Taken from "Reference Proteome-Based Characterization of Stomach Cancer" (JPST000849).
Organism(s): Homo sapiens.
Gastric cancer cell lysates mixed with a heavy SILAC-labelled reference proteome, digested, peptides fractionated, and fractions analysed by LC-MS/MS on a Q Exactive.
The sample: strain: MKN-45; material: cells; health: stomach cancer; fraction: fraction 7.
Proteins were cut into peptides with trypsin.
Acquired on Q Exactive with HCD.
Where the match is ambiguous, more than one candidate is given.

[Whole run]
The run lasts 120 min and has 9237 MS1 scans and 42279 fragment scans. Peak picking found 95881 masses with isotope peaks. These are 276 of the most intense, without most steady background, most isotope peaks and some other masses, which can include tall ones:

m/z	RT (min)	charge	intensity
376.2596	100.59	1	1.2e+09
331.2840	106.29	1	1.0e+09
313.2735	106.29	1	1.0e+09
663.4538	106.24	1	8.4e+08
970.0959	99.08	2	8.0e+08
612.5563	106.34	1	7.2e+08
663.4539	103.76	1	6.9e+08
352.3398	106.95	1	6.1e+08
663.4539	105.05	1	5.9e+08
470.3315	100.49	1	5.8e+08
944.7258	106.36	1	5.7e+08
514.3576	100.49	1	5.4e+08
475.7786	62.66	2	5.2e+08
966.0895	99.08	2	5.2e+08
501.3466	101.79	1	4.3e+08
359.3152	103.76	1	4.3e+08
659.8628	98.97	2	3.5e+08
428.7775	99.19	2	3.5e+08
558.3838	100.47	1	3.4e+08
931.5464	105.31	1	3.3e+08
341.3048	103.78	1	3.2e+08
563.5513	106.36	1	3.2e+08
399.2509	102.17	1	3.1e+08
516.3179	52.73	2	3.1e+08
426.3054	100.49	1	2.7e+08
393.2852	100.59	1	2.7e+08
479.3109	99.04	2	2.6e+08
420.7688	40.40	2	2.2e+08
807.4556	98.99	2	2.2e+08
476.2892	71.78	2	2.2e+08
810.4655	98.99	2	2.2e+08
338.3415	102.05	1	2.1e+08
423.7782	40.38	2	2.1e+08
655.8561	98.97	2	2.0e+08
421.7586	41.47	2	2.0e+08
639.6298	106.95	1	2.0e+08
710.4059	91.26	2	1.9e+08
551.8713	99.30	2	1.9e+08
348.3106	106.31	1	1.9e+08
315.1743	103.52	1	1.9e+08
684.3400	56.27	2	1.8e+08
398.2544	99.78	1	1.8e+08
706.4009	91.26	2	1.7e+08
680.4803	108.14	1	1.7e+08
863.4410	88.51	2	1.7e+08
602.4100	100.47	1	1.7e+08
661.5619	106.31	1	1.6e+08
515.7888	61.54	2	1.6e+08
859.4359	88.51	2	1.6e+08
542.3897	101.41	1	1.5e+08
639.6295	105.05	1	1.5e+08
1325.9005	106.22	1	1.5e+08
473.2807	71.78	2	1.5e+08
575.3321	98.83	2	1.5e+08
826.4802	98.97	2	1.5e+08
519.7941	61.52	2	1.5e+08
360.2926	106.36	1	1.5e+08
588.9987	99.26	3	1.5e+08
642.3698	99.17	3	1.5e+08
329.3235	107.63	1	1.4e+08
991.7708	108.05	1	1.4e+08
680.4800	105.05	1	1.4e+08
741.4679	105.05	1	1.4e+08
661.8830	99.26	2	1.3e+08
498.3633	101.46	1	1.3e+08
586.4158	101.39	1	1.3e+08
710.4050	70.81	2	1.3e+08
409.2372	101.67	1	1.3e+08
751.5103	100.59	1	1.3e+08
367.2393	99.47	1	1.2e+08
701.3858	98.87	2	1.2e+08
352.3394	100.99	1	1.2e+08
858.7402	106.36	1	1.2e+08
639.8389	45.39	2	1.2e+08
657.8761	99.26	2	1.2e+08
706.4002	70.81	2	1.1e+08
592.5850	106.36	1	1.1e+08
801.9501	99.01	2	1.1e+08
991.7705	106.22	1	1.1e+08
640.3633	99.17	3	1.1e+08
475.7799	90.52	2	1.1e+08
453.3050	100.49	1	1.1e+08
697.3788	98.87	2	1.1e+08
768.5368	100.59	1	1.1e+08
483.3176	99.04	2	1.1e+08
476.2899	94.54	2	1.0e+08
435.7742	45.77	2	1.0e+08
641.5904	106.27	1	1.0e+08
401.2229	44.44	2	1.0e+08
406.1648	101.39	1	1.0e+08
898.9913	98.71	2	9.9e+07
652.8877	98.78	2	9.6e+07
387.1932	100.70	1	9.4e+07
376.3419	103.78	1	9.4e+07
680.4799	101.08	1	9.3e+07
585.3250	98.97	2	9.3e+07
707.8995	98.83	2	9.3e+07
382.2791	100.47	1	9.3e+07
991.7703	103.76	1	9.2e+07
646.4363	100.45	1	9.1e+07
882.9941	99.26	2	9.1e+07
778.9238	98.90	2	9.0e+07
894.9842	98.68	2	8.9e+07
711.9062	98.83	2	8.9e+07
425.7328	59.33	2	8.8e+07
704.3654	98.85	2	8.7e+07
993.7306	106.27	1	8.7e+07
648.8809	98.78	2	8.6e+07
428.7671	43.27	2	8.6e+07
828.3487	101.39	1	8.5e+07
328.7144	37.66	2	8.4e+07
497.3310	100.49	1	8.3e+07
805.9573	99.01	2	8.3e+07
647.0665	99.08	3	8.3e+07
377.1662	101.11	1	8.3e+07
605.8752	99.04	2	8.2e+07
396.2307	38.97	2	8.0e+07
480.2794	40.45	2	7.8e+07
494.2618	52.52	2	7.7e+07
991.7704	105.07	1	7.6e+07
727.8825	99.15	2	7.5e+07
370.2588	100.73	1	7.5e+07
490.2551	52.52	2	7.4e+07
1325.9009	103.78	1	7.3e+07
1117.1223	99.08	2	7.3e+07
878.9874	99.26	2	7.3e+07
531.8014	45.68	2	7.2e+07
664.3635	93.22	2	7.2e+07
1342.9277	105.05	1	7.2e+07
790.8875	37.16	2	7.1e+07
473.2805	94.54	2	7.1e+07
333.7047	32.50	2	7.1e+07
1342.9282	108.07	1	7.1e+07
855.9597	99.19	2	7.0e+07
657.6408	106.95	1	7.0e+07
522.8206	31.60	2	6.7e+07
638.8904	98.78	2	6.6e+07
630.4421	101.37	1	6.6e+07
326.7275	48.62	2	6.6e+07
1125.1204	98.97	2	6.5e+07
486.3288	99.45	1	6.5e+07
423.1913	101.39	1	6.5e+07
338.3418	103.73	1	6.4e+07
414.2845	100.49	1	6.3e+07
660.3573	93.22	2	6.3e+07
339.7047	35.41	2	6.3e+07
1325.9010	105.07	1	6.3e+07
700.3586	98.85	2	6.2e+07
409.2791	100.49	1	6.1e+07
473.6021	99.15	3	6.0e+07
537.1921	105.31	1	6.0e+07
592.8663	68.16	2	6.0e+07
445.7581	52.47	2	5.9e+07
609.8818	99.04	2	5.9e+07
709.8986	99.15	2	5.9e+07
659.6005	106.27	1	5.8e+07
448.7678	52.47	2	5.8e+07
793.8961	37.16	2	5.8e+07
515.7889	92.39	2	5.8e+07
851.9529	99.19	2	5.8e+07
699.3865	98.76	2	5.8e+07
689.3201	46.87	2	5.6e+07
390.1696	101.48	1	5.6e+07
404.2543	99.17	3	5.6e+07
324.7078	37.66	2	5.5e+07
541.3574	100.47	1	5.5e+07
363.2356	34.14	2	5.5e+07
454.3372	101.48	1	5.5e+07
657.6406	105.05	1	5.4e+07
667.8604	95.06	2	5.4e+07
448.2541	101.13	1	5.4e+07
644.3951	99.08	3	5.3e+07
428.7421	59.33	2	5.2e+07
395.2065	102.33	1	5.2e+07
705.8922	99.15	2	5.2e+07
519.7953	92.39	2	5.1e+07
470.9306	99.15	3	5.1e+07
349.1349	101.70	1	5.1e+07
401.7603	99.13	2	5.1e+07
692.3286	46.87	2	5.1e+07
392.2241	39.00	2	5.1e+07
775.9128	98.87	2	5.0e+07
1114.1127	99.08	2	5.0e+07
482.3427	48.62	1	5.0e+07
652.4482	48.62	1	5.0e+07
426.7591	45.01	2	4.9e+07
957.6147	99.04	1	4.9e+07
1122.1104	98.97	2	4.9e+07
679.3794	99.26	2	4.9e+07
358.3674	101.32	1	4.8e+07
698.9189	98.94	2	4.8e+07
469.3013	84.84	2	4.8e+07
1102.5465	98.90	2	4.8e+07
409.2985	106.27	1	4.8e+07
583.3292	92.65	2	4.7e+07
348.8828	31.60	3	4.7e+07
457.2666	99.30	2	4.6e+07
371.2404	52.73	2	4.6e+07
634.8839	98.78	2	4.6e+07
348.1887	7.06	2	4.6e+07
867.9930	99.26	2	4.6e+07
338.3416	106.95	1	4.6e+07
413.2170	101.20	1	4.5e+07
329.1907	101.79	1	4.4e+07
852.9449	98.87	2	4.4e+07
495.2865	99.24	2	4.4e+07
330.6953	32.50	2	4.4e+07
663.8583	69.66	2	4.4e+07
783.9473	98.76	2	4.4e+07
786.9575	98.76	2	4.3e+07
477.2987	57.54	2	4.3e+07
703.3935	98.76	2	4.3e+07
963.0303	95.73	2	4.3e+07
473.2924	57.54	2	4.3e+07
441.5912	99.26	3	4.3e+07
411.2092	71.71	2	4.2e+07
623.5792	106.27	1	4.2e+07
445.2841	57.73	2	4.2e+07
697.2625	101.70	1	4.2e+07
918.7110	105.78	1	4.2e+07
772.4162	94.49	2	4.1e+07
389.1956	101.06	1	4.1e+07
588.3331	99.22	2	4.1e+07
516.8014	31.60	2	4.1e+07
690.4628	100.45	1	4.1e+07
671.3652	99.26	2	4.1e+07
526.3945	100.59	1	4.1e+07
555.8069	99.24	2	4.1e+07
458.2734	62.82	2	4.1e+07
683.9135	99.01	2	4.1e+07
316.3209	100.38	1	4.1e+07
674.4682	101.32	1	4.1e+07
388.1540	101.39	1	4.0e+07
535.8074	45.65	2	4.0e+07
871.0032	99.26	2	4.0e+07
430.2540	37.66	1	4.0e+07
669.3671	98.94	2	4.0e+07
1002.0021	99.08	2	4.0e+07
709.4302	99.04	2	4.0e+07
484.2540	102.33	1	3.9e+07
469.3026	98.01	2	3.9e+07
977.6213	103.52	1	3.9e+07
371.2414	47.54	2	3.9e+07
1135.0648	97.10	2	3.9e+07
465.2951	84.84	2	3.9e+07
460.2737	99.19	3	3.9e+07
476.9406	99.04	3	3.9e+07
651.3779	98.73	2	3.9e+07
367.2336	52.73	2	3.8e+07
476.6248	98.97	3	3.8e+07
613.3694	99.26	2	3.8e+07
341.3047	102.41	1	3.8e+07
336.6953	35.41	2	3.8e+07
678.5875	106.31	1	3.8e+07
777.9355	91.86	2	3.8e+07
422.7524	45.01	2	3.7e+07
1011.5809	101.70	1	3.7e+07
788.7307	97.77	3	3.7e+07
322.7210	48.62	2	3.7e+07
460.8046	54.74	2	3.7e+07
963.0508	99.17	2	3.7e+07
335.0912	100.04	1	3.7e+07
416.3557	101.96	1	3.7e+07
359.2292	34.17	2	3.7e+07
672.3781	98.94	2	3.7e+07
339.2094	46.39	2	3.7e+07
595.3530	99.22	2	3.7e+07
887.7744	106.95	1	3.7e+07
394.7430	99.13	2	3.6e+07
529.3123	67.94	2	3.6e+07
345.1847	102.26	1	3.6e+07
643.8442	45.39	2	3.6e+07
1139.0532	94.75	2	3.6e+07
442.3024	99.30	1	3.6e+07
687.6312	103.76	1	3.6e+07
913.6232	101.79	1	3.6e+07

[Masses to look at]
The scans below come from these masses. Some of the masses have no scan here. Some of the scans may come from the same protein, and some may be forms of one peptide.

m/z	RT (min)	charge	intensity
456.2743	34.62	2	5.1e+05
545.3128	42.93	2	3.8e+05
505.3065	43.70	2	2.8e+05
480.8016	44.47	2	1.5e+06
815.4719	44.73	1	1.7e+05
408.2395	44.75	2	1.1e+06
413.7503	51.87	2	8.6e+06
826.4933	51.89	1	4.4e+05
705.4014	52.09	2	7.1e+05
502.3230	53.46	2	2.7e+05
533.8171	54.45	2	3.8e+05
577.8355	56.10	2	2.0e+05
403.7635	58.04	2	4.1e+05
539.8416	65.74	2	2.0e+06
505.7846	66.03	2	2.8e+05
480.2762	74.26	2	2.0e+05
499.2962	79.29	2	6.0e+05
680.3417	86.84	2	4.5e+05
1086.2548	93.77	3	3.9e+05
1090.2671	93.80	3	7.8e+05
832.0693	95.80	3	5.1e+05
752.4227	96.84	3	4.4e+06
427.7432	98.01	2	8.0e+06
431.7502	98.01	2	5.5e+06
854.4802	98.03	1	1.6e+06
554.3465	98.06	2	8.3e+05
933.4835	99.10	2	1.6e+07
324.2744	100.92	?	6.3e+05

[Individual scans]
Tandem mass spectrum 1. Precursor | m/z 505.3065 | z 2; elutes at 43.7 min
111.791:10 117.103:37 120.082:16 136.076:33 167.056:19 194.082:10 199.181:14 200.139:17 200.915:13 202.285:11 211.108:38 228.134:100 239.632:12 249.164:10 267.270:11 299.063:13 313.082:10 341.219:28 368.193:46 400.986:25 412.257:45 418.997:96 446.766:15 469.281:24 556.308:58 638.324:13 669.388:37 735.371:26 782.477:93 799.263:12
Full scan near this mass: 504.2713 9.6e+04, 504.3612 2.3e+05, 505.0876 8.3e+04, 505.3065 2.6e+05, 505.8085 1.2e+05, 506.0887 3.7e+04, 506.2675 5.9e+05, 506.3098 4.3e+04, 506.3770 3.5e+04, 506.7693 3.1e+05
Assignments: y4 at 412.257; y5 at 469.281; y6 at 556.308; y7 at 669.388; y8 at 782.477; b2 at 228.134; b3 at 341.219; y9-H2O²⁺ at 446.766; b2-NH3 at 211.108; a2 at 200.139
Peptide: VQLISGPPAK, probability 99%
From: Structural maintenance of chromosomes flexible hinge domain-containing protein 1 (SMCHD1, A6NHR9)

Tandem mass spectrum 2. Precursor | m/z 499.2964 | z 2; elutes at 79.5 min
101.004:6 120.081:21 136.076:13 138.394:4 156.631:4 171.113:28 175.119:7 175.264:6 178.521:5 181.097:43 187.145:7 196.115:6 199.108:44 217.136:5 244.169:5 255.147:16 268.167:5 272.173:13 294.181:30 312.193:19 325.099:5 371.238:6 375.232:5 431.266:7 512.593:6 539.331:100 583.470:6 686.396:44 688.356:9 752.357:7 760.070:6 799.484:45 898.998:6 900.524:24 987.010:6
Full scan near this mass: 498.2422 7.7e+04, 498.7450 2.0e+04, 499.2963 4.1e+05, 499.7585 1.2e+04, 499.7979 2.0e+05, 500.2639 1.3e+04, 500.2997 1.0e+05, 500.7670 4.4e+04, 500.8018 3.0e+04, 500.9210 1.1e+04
Assignments: y1 at 175.119; y2 at 272.173; y3 at 371.238; y5 at 539.331; y6 at 686.396; y7 at 799.484; y8 at 900.524; b2 at 199.108; b3 at 312.193; y2-NH3 at 255.147; b2-H2O at 181.097; b3-H2O at 294.181; a2 at 171.113; PAV internal at 268.167; immonium F at 120.081
Peptide: PTLFPAVPR, probability 99%
From: Long-chain-fatty-acid--CoA ligase 5 (ACSL5, Q9ULC5)

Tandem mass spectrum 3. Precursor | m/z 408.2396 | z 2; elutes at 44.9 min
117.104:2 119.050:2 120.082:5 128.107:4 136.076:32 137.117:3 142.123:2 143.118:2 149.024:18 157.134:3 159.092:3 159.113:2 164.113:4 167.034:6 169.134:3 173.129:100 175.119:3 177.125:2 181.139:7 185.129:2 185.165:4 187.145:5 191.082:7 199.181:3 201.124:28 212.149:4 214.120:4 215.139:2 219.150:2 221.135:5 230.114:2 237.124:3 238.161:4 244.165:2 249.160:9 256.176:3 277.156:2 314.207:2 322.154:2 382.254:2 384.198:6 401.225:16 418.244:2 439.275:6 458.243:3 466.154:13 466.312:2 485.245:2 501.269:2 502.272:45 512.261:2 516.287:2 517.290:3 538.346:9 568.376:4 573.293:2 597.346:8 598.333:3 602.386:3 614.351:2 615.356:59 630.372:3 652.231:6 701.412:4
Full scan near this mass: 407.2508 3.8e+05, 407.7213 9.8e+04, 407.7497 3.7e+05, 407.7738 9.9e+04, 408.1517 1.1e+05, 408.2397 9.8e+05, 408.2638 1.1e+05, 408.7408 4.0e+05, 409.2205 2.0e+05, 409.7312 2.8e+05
Assignments: y1 at 181.139; y2 at 238.161; y3 at 401.225; y4 at 502.272; y5 at 615.356; b2 at 201.124; b3 at 314.207; y1-NH3 at 164.113; y2-NH3 at 221.135; y3-NH3 at 384.198; y4-NH3 at 485.245; y5-H2O at 597.346; y5-NH3 at 598.333; a2 at 173.129; LT-CO internal at 187.145; LT internal at 215.139; immonium Y at 136.076
Peptide: SLLTYGR[Label:13C(6)], probability 99%
From: Cytochrome b-c1 complex subunit 1, mitochondrial (UQCRC1, P31930)

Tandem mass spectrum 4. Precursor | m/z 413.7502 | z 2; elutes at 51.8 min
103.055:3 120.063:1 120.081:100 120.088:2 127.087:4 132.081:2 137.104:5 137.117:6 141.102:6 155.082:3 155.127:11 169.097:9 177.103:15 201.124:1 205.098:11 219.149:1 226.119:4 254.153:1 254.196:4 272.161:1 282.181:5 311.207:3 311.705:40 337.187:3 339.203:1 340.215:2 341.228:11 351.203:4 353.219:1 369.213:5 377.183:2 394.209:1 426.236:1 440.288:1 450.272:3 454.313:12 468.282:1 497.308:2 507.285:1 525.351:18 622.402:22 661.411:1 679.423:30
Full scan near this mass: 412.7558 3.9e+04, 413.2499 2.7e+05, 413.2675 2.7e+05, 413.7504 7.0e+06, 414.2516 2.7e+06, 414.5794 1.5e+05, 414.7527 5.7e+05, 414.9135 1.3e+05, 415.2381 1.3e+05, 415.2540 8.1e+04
Assignments: y1 at 155.127; y2 at 254.196; y3 at 341.228; y4 at 454.313; y5 at 525.351; y6 at 622.402; y6²⁺ at 311.705; y7 at 679.423; y7²⁺ at 340.215; b2 at 205.098; y1-H2O at 137.117; y4-NH3²⁺ at 219.149; y7-H2O at 661.411; a2 at 177.103; GP-CO internal at 127.087; PA-CO internal at 141.102; GP internal at 155.082; PA internal at 169.097; LS internal at 201.124; GPA internal at 226.119; ALS internal at 272.161; PAL internal at 282.181; GPAL internal at 339.203; PALS internal at 369.213; PALSV internal at 468.282; immonium F at 120.081
Peptide: FGPALSVK[Label:13C(6)15N(2)], probability 99%
From: Polyadenylate-binding protein 1 (PABPC1, P11940) (or a close relative)

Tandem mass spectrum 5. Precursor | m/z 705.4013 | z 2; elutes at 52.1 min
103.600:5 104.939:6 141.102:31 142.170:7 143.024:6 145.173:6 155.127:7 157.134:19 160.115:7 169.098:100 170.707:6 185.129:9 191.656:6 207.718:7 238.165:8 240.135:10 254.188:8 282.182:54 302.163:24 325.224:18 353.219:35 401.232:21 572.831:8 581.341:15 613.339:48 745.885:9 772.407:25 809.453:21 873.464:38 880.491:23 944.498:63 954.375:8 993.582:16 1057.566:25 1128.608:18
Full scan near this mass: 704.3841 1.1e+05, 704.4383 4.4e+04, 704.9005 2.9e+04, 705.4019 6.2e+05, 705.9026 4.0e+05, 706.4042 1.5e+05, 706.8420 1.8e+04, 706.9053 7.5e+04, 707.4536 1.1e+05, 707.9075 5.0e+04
Assignments: y1 at 155.127; y2 at 302.163; y3 at 401.232; y7 at 772.407; y8 at 873.464; y9 at 944.498; y12²⁺ at 613.339; b2 at 185.129; b3 at 282.182; b4 at 353.219; b9 at 809.453; y2-CH4SO at 238.165; y10-CH4SO at 993.582; y12-CH4SO²⁺ at 581.341; a2 at 157.134; a3 at 254.188; a4 at 325.224; AP-CO internal at 141.102; AP internal at 169.098; APA internal at 240.135
Peptide: LAPALATGNTVVM[Oxidation]K[Label:13C(6)15N(2)], probability 99%
From: Aldehyde dehydrogenase X, mitochondrial (ALDH1B1, P30837)

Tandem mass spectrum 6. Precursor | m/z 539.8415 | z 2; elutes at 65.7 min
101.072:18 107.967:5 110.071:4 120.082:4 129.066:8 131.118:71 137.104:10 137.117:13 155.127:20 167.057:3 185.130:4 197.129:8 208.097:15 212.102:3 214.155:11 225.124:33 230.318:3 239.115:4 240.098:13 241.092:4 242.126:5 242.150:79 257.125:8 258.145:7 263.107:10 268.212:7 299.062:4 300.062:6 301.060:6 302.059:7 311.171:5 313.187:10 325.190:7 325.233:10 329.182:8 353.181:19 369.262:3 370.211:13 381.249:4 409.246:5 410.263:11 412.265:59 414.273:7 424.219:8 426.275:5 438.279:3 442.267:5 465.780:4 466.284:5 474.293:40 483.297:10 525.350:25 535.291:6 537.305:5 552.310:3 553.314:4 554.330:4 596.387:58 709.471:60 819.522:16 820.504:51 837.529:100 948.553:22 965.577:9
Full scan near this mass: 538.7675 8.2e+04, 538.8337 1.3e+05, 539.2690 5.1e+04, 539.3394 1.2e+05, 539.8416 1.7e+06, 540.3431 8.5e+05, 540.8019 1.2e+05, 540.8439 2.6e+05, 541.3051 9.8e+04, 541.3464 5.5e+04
Assignments: y1 at 155.127; y2 at 268.212; y3 at 325.233; y4 at 412.265; y5 at 525.350; y6 at 596.387; y7 at 709.471; y8 at 837.529; b2 at 242.150; b3 at 370.211; b4 at 483.297; b5 at 554.330; y1-H2O at 137.117; y8-H2O at 819.522; y8-NH3 at 820.504; y8-H2O²⁺ at 410.263; y9-H2O²⁺ at 474.293; b2-NH3 at 225.124; b3-NH3 at 353.181; b5-NH3 at 537.305; a2 at 214.155; LA internal at 185.130; QQ internal at 257.125; ISG internal at 258.145; QLA internal at 313.187; AISG internal at 329.182; QLAI internal at 426.275; immonium Q at 101.072
Peptide: IQQLAISGLK[Label:13C(6)15N(2)], probability 99%
From: AP-3 complex subunit mu-1 (AP3M1, Q9Y2T2) (or a close relative)

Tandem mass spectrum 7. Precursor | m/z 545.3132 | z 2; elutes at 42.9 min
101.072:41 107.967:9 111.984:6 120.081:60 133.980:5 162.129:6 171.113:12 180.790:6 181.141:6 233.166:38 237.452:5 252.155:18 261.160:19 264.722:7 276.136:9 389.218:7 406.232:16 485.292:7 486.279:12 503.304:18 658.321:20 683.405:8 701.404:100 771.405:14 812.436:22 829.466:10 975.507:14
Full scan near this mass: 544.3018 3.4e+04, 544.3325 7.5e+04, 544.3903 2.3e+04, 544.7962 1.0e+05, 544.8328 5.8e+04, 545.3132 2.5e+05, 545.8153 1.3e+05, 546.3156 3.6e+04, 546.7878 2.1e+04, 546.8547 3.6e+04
Assignments: y1 at 181.141; y5 at 503.304; y5²⁺ at 252.155; y7 at 701.404; y8 at 829.466; b2 at 261.160; b3 at 389.218; y8-NH3 at 812.436; y8-H2O²⁺ at 406.232; a2 at 233.166; FQ internal at 276.136; immonium Q at 101.072; immonium F at 120.081
Peptide: IFQPTPPGAR[Label:13C(6)], probability 99%
From: Pre-mRNA-splicing factor ATP-dependent RNA helicase DHX16 (DHX16, O60231)

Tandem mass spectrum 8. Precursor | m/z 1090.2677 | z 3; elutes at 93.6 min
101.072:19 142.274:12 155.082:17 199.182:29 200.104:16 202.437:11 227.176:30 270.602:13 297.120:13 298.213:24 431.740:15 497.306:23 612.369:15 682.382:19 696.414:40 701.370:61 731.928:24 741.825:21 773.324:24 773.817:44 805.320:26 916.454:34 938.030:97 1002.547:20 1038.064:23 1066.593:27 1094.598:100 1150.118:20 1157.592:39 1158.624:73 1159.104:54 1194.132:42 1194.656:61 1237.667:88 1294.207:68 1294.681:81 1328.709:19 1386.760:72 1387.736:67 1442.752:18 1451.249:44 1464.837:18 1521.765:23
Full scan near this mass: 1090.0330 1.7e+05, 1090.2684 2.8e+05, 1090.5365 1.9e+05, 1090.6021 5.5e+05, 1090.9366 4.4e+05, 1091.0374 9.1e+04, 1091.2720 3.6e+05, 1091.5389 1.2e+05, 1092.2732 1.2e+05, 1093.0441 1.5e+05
Assignments: y11²⁺ at 612.369; y13²⁺ at 696.414; y14²⁺ at 731.928; y18²⁺ at 938.030; y22²⁺ at 1094.598; y23²⁺ at 1158.624; y24²⁺ at 1194.132; y25²⁺ at 1237.667; y26²⁺ at 1294.207; y28²⁺ at 1386.760; b2 at 227.176; b3 at 298.213; b5 at 497.306; b7 at 682.382; y23-NH3²⁺ at 1150.118; a2 at 199.182; AQ internal at 200.104; immonium Q at 101.072
Peptide: ILAAQGQLSAQGGAQPSVEAPAAPR[Label:13C(6)]PTATQLTR[Label:13C(6)], probability 90%
From: Mitochondrial glutamate carrier 1 (SLC25A22, Q9H936)

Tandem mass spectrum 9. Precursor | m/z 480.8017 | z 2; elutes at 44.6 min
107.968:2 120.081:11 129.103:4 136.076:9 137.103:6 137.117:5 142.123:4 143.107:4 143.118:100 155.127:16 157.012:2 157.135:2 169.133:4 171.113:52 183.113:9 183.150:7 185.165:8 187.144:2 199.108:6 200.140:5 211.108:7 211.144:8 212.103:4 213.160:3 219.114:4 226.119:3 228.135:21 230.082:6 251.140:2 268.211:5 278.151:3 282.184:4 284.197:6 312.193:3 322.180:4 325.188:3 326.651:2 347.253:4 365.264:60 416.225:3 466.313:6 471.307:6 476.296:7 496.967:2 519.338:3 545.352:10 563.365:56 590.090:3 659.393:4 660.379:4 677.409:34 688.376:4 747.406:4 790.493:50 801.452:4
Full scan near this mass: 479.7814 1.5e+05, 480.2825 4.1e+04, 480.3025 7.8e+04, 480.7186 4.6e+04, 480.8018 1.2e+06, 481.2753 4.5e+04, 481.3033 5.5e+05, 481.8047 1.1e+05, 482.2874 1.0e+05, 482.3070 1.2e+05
Assignments: y1 at 155.127; y2 at 268.211; y3 at 365.264; y4 at 466.313; y5 at 563.365; y5²⁺ at 282.184; y6 at 677.409; y7 at 790.493; b2 at 171.113; b3 at 284.197; y1-H2O at 137.117; y3-H2O at 347.253; y5-H2O at 545.352; y6-H2O at 659.393; y6-NH3 at 660.379; a2 at 143.118; PI-CO internal at 183.150; VL-CO internal at 185.165; PT internal at 199.108; LN-CO internal at 200.140; PI internal at 211.144; NP internal at 212.103; VL internal at 213.160; LN internal at 228.135; TPI internal at 312.193; LNP internal at 325.188
Peptide: AVLNPTPIK[Label:13C(6)15N(2)], probability 99%
From: Rho-related GTP-binding protein RhoG (RHOG, P84095)

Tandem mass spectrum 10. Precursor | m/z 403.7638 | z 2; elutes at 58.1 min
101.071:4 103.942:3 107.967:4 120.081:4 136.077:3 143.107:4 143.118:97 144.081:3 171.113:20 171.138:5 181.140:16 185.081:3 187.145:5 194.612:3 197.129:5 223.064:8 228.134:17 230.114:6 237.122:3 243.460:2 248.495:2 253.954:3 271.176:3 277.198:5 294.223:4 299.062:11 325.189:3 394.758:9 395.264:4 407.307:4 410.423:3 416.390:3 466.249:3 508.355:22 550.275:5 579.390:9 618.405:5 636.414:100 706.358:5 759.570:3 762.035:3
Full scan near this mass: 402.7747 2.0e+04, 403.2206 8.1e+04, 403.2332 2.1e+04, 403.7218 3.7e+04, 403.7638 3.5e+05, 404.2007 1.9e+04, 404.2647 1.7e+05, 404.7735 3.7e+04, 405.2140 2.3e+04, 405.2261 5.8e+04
Assignments: y1 at 181.140; y2 at 294.223; y3 at 407.307; y4 at 508.355; y5 at 579.390; y6 at 636.414; b2 at 171.113; b3 at 228.134; y2-NH3 at 277.198; y6-H2O at 618.405; a2 at 143.118; p-H2O²⁺ at 394.758; GAT internal at 230.114
Peptide: GLGATLLR[Label:13C(6)], probability 99%
From: Mitochondrial glutamate carrier 1 (SLC25A22, Q9H936) (or a close relative)

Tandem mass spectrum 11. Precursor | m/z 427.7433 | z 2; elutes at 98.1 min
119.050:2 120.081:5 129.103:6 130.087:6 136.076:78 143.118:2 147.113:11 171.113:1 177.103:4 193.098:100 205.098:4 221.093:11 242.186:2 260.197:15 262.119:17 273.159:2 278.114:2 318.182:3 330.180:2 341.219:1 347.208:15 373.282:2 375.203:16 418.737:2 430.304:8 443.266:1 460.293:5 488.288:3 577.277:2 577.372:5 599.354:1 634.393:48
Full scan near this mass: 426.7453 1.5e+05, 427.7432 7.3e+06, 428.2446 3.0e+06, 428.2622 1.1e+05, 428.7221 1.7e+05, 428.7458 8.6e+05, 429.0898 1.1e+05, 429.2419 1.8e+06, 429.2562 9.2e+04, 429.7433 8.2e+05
Assignments: y1 at 147.113; y2 at 260.197; y3 at 373.282; y4 at 430.304; y5 at 577.372; y6 at 634.393; b2 at 221.093; b3 at 278.114; y1-H2O at 129.103; y1-NH3 at 130.087; y2-H2O at 242.186; b6-H2O at 577.277; a2 at 193.098; p-H2O²⁺ at 418.737; GL-CO internal at 143.118; GL internal at 171.113; GF-CO internal at 177.103; GF internal at 205.098; GFG internal at 262.119; FGL internal at 318.182; GFGL internal at 375.203; immonium F at 120.081; immonium Y at 136.076
Peptide: GYGFGLIK, probability 99%
From: Non-selective voltage-gated ion channel VDAC1 (VDAC1, P21796)

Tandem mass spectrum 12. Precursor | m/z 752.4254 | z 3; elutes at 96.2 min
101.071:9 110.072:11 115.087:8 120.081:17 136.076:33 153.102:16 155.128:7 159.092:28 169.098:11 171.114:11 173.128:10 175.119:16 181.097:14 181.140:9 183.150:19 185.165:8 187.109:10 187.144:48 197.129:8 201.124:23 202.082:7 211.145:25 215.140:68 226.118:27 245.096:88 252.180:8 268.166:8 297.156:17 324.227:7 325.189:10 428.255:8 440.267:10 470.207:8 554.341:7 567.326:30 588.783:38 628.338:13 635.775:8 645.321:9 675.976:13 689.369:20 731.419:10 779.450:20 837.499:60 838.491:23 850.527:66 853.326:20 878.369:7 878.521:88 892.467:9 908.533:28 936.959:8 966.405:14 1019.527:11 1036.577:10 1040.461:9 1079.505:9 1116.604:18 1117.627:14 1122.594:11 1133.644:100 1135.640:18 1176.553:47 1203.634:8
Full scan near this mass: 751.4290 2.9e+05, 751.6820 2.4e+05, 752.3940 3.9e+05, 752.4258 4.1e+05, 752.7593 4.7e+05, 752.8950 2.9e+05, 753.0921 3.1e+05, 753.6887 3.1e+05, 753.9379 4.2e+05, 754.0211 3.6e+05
Assignments: y1 at 175.119; y9 at 837.499; y10 at 908.533; y12 at 1133.644; y12²⁺ at 567.326; y14²⁺ at 689.369; b6 at 554.341; b9 at 779.450; b10 at 878.521; a2 at 115.087; a10 at 850.527; PAG internal at 226.118; GIP internal at 268.166; PQA internal at 297.156; PAGV internal at 325.189; PM[Oxidation]PQ internal at 470.207; immonium Q at 101.071
Peptide: AAGR[Dimethyl]GIPAGVPM[Oxidation]PQAPAGLAGPVR, probability 30%; or something unlisted, probability 70%
From: Small nuclear ribonucleoprotein-associated proteins B and B' (SNRPB, P14678), if the peptide is right

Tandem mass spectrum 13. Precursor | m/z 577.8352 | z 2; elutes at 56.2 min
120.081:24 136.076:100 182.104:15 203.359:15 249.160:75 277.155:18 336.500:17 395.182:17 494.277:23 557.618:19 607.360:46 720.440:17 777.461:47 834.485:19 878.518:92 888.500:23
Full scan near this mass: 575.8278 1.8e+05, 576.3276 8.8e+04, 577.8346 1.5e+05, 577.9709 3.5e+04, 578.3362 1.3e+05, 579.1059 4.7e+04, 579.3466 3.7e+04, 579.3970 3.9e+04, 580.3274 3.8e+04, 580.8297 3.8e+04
Assignments: y4 at 494.277; y5 at 607.360; y6 at 720.440; y7 at 777.461; y8 at 878.518; b2 at 277.155; a2 at 249.160; immonium Y at 136.076
Peptide: LYTGLIQGQR[Label:13C(6)], probability 99%
From: Methylmalonic aciduria type A protein, mitochondrial (MMAA, Q8IVH4)

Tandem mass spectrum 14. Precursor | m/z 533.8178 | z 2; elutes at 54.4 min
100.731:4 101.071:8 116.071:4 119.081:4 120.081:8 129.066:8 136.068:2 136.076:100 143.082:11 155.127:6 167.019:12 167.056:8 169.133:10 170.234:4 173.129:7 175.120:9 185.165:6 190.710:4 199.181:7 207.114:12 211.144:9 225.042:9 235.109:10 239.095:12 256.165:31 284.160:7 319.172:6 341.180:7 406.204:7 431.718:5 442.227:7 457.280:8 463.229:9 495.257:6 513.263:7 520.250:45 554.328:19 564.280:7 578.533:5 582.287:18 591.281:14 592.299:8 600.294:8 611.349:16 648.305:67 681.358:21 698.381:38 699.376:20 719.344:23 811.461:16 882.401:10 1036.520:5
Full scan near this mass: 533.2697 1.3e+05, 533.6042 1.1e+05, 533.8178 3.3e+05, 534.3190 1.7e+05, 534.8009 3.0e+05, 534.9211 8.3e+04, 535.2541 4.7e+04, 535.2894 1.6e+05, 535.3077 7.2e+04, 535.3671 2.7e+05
Assignments: y5 at 457.280; y6 at 554.328; y7 at 611.349; y8 at 698.381; y9 at 811.461; b2 at 143.082; b3 at 256.165; y8-NH3 at 681.358; y8-NH3²⁺ at 341.180
Peptide: AALLSGPPGVGK, probability 99%
From: Replication factor C subunit 1 (RFC1, P35251)

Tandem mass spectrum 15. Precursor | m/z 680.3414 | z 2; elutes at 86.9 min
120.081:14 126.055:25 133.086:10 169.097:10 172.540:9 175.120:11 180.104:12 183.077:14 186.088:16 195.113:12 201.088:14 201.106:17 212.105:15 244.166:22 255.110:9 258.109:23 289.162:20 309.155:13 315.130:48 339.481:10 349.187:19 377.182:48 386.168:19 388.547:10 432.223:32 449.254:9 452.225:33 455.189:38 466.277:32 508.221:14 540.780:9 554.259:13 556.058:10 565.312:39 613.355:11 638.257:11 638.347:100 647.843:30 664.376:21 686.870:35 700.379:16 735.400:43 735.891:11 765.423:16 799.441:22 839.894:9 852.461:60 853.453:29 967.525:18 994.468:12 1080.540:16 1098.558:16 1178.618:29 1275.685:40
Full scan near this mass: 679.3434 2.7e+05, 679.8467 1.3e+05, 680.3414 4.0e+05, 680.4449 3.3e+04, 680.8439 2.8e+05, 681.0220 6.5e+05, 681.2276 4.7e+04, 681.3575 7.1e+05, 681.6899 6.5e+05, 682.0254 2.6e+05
Assignments: y1 at 175.120; y2 at 289.162; y3 at 452.225; y4 at 565.312; y5 at 664.376; y6 at 765.423; y7 at 852.461; y9 at 1080.540; y9²⁺ at 540.780; b4 at 377.182; b5 at 508.221; a4 at 349.187
Peptide: [Gln->pyro-Glu]-QPAPMSTVLYNR, probability 98%
From: NudC domain-containing protein 1 (NUDCD1, Q96RS6)

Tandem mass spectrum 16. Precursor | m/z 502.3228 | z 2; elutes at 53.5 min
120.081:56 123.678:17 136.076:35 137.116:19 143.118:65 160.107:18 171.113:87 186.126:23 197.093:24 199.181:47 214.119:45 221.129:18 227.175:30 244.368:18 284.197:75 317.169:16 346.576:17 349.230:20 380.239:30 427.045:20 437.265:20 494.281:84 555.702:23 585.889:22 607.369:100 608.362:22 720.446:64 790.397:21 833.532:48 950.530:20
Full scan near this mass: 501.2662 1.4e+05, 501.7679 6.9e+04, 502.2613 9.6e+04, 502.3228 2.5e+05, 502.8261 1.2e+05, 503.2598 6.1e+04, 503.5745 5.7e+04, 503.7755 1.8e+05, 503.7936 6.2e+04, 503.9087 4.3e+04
Assignments: y3 at 380.239; y4 at 437.265; y5 at 494.281; y6 at 607.369; y7 at 720.446; y8 at 833.532; b2 at 171.113; b3 at 284.197; y1-H2O at 137.116; a2 at 143.118; IL-CO internal at 199.181; IL internal at 227.175
Peptide: AVILIGGPQK[Label:13C(6)15N(2)], probability 99%
From: Mannose-1-phosphate guanylyltransferase regulatory subunit alpha (GMPPA, Q96IJ6)

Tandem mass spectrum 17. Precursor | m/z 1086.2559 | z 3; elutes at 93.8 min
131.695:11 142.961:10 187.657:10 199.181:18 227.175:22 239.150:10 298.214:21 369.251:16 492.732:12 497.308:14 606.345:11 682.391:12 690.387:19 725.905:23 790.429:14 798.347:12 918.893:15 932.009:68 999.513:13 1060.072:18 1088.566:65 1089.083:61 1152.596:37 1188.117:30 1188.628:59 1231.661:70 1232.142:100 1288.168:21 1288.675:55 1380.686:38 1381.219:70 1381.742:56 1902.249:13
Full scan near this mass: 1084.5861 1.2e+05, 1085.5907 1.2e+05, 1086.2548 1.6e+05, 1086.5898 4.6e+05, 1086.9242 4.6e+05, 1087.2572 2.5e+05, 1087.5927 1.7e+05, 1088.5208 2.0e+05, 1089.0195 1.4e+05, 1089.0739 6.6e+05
Compared with scan 8, the neutral mass is about 12.04 Da lighter. The peaks in common include that scan's b2, b3, b5 and b7. Shifted by that mass, divided by the ion's charge: that scan's y11²⁺ to 606.345, y13²⁺ to 690.387, y14²⁺ to 725.905, y18²⁺ to 932.009, y22²⁺ to 1088.566.
Assignments: y7 at 790.429; y11²⁺ at 606.345; y13²⁺ at 690.387; y14²⁺ at 725.905; y18²⁺ at 932.009; y21²⁺ at 1060.072; y22²⁺ at 1088.566; y23²⁺ at 1152.596; y24²⁺ at 1188.117; y25²⁺ at 1231.661; y26²⁺ at 1288.168; b2 at 227.175; b3 at 298.214; b4 at 369.251; b5 at 497.308; b7 at 682.391; a2 at 199.181; y24²⁺ M+1 at 1188.628; y26²⁺ M+1 at 1288.675
Peptide: ILAAQGQLSAQGGAQPSVEAPAAPRPTATQLTR, probability 90%
From: Mitochondrial glutamate carrier 1 (SLC25A22, Q9H936)

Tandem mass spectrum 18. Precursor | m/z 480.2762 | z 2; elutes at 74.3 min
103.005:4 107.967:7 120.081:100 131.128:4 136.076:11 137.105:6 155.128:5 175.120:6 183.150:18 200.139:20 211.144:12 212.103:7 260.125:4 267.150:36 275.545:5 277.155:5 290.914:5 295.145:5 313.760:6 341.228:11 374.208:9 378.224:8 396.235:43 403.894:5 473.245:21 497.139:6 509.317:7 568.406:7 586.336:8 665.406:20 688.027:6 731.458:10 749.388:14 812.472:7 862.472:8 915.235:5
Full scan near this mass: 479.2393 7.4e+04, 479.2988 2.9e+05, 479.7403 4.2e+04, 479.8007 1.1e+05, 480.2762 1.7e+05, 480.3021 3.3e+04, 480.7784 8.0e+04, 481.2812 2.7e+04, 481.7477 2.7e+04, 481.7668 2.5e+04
Assignments: y1 at 155.128; y4 at 396.235; y5 at 509.317; y7 at 665.406; y8 at 812.472; b2 at 295.145; y4-H2O at 378.224; a2 at 267.150; IP-CO internal at 183.150; IP internal at 211.144; immonium F at 120.081
Peptide: FFGVIPSGK[Label:13C(6)15N(2)], probability 99%
From: Replication factor C subunit 1 (RFC1, P35251)

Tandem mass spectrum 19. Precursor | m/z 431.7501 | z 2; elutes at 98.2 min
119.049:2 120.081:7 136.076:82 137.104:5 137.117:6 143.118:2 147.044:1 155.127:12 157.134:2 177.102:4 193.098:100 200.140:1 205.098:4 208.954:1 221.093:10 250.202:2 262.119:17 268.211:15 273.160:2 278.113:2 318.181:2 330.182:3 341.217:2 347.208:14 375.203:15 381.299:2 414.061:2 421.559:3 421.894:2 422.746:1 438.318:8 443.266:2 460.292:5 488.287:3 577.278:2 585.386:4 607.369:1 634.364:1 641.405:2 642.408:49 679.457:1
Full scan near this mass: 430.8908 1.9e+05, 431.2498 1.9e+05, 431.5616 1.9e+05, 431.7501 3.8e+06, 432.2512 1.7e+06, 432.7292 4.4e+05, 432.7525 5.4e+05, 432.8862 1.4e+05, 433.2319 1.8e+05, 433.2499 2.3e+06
Against scan 11, the neutral mass is about 8.01 Da heavier. Recurring here: that scan's b2 and b3. Moved by the same mass: scan 11's y1 to 155.127, y2 to 268.211, y3 to 381.299, y4 to 438.318, y5 to 585.386.
Assignments: y1 at 155.127; y2 at 268.211; y3 at 381.299; y4 at 438.318; y5 at 585.386; y6 at 642.408; b2 at 221.093; b3 at 278.113; y1-H2O at 137.117; y2-H2O at 250.202; b6-H2O at 577.278; a2 at 193.098; p-H2O²⁺ at 422.746; GF-CO internal at 177.102; GF internal at 205.098; GFG internal at 262.119; FGL internal at 318.181; GFGL internal at 375.203; immonium F at 120.081; immonium Y at 136.076
Peptide: GYGFGLIK[Label:13C(6)15N(2)], probability 99%
From: Non-selective voltage-gated ion channel VDAC1 (VDAC1, P21796)

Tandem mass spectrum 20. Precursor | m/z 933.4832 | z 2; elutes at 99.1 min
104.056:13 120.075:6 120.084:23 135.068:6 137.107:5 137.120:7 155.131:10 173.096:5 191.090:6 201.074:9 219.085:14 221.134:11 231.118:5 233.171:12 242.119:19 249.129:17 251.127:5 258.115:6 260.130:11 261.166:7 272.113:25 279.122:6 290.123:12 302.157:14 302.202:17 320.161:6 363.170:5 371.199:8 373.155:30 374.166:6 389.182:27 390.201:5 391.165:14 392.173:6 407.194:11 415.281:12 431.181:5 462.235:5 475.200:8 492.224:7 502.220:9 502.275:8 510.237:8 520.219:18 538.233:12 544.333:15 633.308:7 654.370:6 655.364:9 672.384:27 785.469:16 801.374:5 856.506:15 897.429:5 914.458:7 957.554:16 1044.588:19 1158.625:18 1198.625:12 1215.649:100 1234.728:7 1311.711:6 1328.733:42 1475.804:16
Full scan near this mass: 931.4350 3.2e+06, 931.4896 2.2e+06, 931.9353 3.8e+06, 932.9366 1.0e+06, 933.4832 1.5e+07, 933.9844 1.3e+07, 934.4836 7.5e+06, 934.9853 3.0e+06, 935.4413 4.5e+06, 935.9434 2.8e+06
Assignments: y3 at 415.281; y5 at 672.384; y6 at 785.469; y7 at 856.506; y8 at 957.554; y9 at 1044.588; y10 at 1158.625; y11 at 1215.649; y12 at 1328.733; y13 at 1475.804; b4 at 391.165; b5 at 538.233; y5-H2O at 654.370; y5-NH3 at 655.364; y11-NH3 at 1198.625; y12-NH3 at 1311.711; b4-H2O at 373.155; b5-H2O at 520.219; b6-H2O at 633.308; a4 at 363.170; a5 at 510.237; ATF internal at 320.161; NSTA internal at 374.166; ELF internal at 390.201; SATF internal at 407.194
Peptide: MSATFIGNSTAIQELFK[Label:13C(6)15N(2)], probability 99%
From: Tubulin beta-4B chain (TUBB4B, P68371) (or a close relative)

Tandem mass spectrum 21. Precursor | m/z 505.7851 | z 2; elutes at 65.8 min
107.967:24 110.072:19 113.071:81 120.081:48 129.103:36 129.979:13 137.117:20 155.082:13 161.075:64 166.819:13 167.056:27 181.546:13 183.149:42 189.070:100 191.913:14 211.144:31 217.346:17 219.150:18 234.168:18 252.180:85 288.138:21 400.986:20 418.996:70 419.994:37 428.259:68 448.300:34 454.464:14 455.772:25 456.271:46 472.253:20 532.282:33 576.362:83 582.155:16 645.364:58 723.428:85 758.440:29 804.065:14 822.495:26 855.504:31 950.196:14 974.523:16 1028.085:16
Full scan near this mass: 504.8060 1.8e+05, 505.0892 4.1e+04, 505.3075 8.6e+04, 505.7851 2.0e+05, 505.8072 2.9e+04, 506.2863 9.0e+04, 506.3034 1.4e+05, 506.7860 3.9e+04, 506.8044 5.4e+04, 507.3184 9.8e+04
Assignments: y2 at 252.180; y4 at 448.300; y6 at 576.362; y7 at 723.428; y8 at 822.495; b2 at 189.070; b3 at 288.138; y1-H2O at 137.117; y2-H2O at 234.168; a2 at 161.075; immonium F at 120.081
Peptide: GMVFGAPVPK[Label:13C(6)15N(2)], probability 99%
From: Structural maintenance of chromosomes flexible hinge domain-containing protein 1 (SMCHD1, A6NHR9)

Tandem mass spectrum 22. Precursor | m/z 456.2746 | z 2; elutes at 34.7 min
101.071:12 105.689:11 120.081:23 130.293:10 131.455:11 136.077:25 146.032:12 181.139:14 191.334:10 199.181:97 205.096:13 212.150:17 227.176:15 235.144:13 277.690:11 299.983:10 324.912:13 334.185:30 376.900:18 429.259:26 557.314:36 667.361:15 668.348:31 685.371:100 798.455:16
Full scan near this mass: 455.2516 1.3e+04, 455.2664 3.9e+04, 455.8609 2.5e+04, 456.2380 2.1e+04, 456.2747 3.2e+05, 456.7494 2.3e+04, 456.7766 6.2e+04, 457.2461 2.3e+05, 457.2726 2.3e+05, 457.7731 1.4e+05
Assignments: y1 at 181.139; y3 at 429.259; y4 at 557.314; y5 at 685.371; y6 at 798.455; b2 at 227.176; y5-H2O at 667.361; y5-NH3 at 668.348; y5-H2O²⁺ at 334.185; a2 at 199.181; immonium Q at 101.071; immonium F at 120.081
Peptide: LIQQTFR[Label:13C(6)], probability 99%
From: Focal adhesion kinase 1 (PTK2, Q05397)

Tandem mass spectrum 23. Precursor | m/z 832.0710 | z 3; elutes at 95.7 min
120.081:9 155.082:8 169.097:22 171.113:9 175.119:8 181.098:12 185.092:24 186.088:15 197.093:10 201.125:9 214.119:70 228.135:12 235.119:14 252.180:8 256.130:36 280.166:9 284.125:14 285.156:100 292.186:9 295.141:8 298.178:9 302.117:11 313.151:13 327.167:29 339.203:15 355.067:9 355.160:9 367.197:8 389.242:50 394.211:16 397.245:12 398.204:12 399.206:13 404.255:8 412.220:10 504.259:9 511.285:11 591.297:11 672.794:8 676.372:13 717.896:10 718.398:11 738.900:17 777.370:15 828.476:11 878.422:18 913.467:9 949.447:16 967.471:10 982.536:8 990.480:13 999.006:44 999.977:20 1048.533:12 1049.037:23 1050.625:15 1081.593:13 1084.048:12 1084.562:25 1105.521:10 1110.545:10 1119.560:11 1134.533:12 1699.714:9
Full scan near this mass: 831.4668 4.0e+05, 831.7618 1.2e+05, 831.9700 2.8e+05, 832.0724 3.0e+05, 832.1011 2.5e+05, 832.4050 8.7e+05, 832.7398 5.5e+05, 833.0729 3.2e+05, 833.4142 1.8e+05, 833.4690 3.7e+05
Assignments: y2 at 292.186; y3 at 389.242; y4 at 504.259; y5 at 591.297; y6 at 777.370; y7 at 878.422; y8 at 949.447; y10 at 1134.533; y20²⁺ at 1105.521; b2 at 214.119; b3 at 285.156; b2-NH3 at 197.093; b4-NH3 at 367.197; PTV-H2O internal at 280.166; NPT-H2O internal at 295.141; PTV internal at 298.178; NPT internal at 313.151; PTVV internal at 397.245; VNPT internal at 412.220
Peptide: VNAVNPTVVMTSM[Oxidation]GQATWSDPHK[Label:13C(6)15N(2)], probability 50%; or VNAVNPTVVM[Oxidation]TSMGQATWSDPHK[Label:13C(6)15N(2)], probability 40%
From: L-xylulose reductase (DCXR, Q7Z4W1)

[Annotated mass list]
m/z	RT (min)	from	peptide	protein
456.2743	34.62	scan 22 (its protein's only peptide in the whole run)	LIQQTFR[Label:13C(6)]	PTK2 (rests on one peptide)
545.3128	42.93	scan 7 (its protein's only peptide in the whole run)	IFQPTPPGAR[Label:13C(6)]	DHX16 (rests on one peptide)
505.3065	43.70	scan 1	VQLISGPPAK	SMCHD1
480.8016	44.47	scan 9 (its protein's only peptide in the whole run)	AVLNPTPIK[Label:13C(6)15N(2)]	RHOG (rests on one peptide)
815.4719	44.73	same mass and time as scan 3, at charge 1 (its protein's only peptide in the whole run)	SLLTYGR[Label:13C(6)]	UQCRC1 (rests on one peptide)
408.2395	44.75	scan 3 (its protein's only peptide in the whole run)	SLLTYGR[Label:13C(6)]	UQCRC1 (rests on one peptide)
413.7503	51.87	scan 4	FGPALSVK[Label:13C(6)15N(2)]	PABPC1 (or a close relative)
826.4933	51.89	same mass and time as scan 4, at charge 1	FGPALSVK[Label:13C(6)15N(2)]	PABPC1 (or a close relative)
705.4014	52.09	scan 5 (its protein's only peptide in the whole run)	LAPALATGNTVVM[Oxidation]K[Label:13C(6)15N(2)]	ALDH1B1 (rests on one peptide)
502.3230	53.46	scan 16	AVILIGGPQK[Label:13C(6)15N(2)]	GMPPA
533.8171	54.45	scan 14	AALLSGPPGVGK	RFC1
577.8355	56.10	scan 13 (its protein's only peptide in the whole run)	LYTGLIQGQR[Label:13C(6)]	MMAA (rests on one peptide)
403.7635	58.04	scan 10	GLGATLLR[Label:13C(6)]	SLC25A22 (or a close relative)
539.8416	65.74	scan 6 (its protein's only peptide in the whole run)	IQQLAISGLK[Label:13C(6)15N(2)]	AP3M1 (or a close relative) (rests on one peptide)
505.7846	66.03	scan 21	GMVFGAPVPK[Label:13C(6)15N(2)]	SMCHD1
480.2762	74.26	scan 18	FFGVIPSGK[Label:13C(6)15N(2)]	RFC1
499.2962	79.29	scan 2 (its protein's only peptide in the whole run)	PTLFPAVPR	ACSL5 (rests on one peptide)
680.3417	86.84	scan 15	[Gln->pyro-Glu]-QPAPMSTVLYNR	NUDCD1
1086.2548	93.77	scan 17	ILAAQGQLSAQGGAQPSVEAPAAPRPTATQLTR	SLC25A22
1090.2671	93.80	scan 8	ILAAQGQLSAQGGAQPSVEAPAAPR[Label:13C(6)]PTATQLTR[Label:13C(6)]	SLC25A22
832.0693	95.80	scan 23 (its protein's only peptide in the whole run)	VNAVNPTVVMTSM[Oxidation]GQATWSDPHK[Label:13C(6)15N(2)] (site uncertain)	DCXR (rests on one peptide)
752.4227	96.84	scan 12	AAGR[Dimethyl]GIPAGVPM[Oxidation]PQAPAGLAGPVR (only a guess)	SNRPB, if the peptide is right
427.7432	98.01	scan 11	GYGFGLIK	VDAC1
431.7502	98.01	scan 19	GYGFGLIK[Label:13C(6)15N(2)]	VDAC1
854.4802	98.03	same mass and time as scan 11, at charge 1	GYGFGLIK	VDAC1
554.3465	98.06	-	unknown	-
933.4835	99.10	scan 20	MSATFIGNSTAIQELFK[Label:13C(6)15N(2)]	TUBB4B (or a close relative)
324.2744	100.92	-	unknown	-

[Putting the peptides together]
- Scans 1 and 21: 2 peptides of Structural maintenance of chromosomes flexible hinge domain-containing protein 1 (SMCHD1, A6NHR9). These scans cover residues 1247-1256 and 1888-1897 of its 2005 residues.
- Scans 8, 10 and 17: 2 peptides of Mitochondrial glutamate carrier 1 (SLC25A22, Q9H936). These scans cover residues 143-175 and 189-196 of its 323 residues. 1 of the peptides could also come from a close relative.
- Scans 14 and 18: 2 peptides of Replication factor C subunit 1 (RFC1, P35251). These scans cover residues 6-14 and 646-657 of its 1148 residues.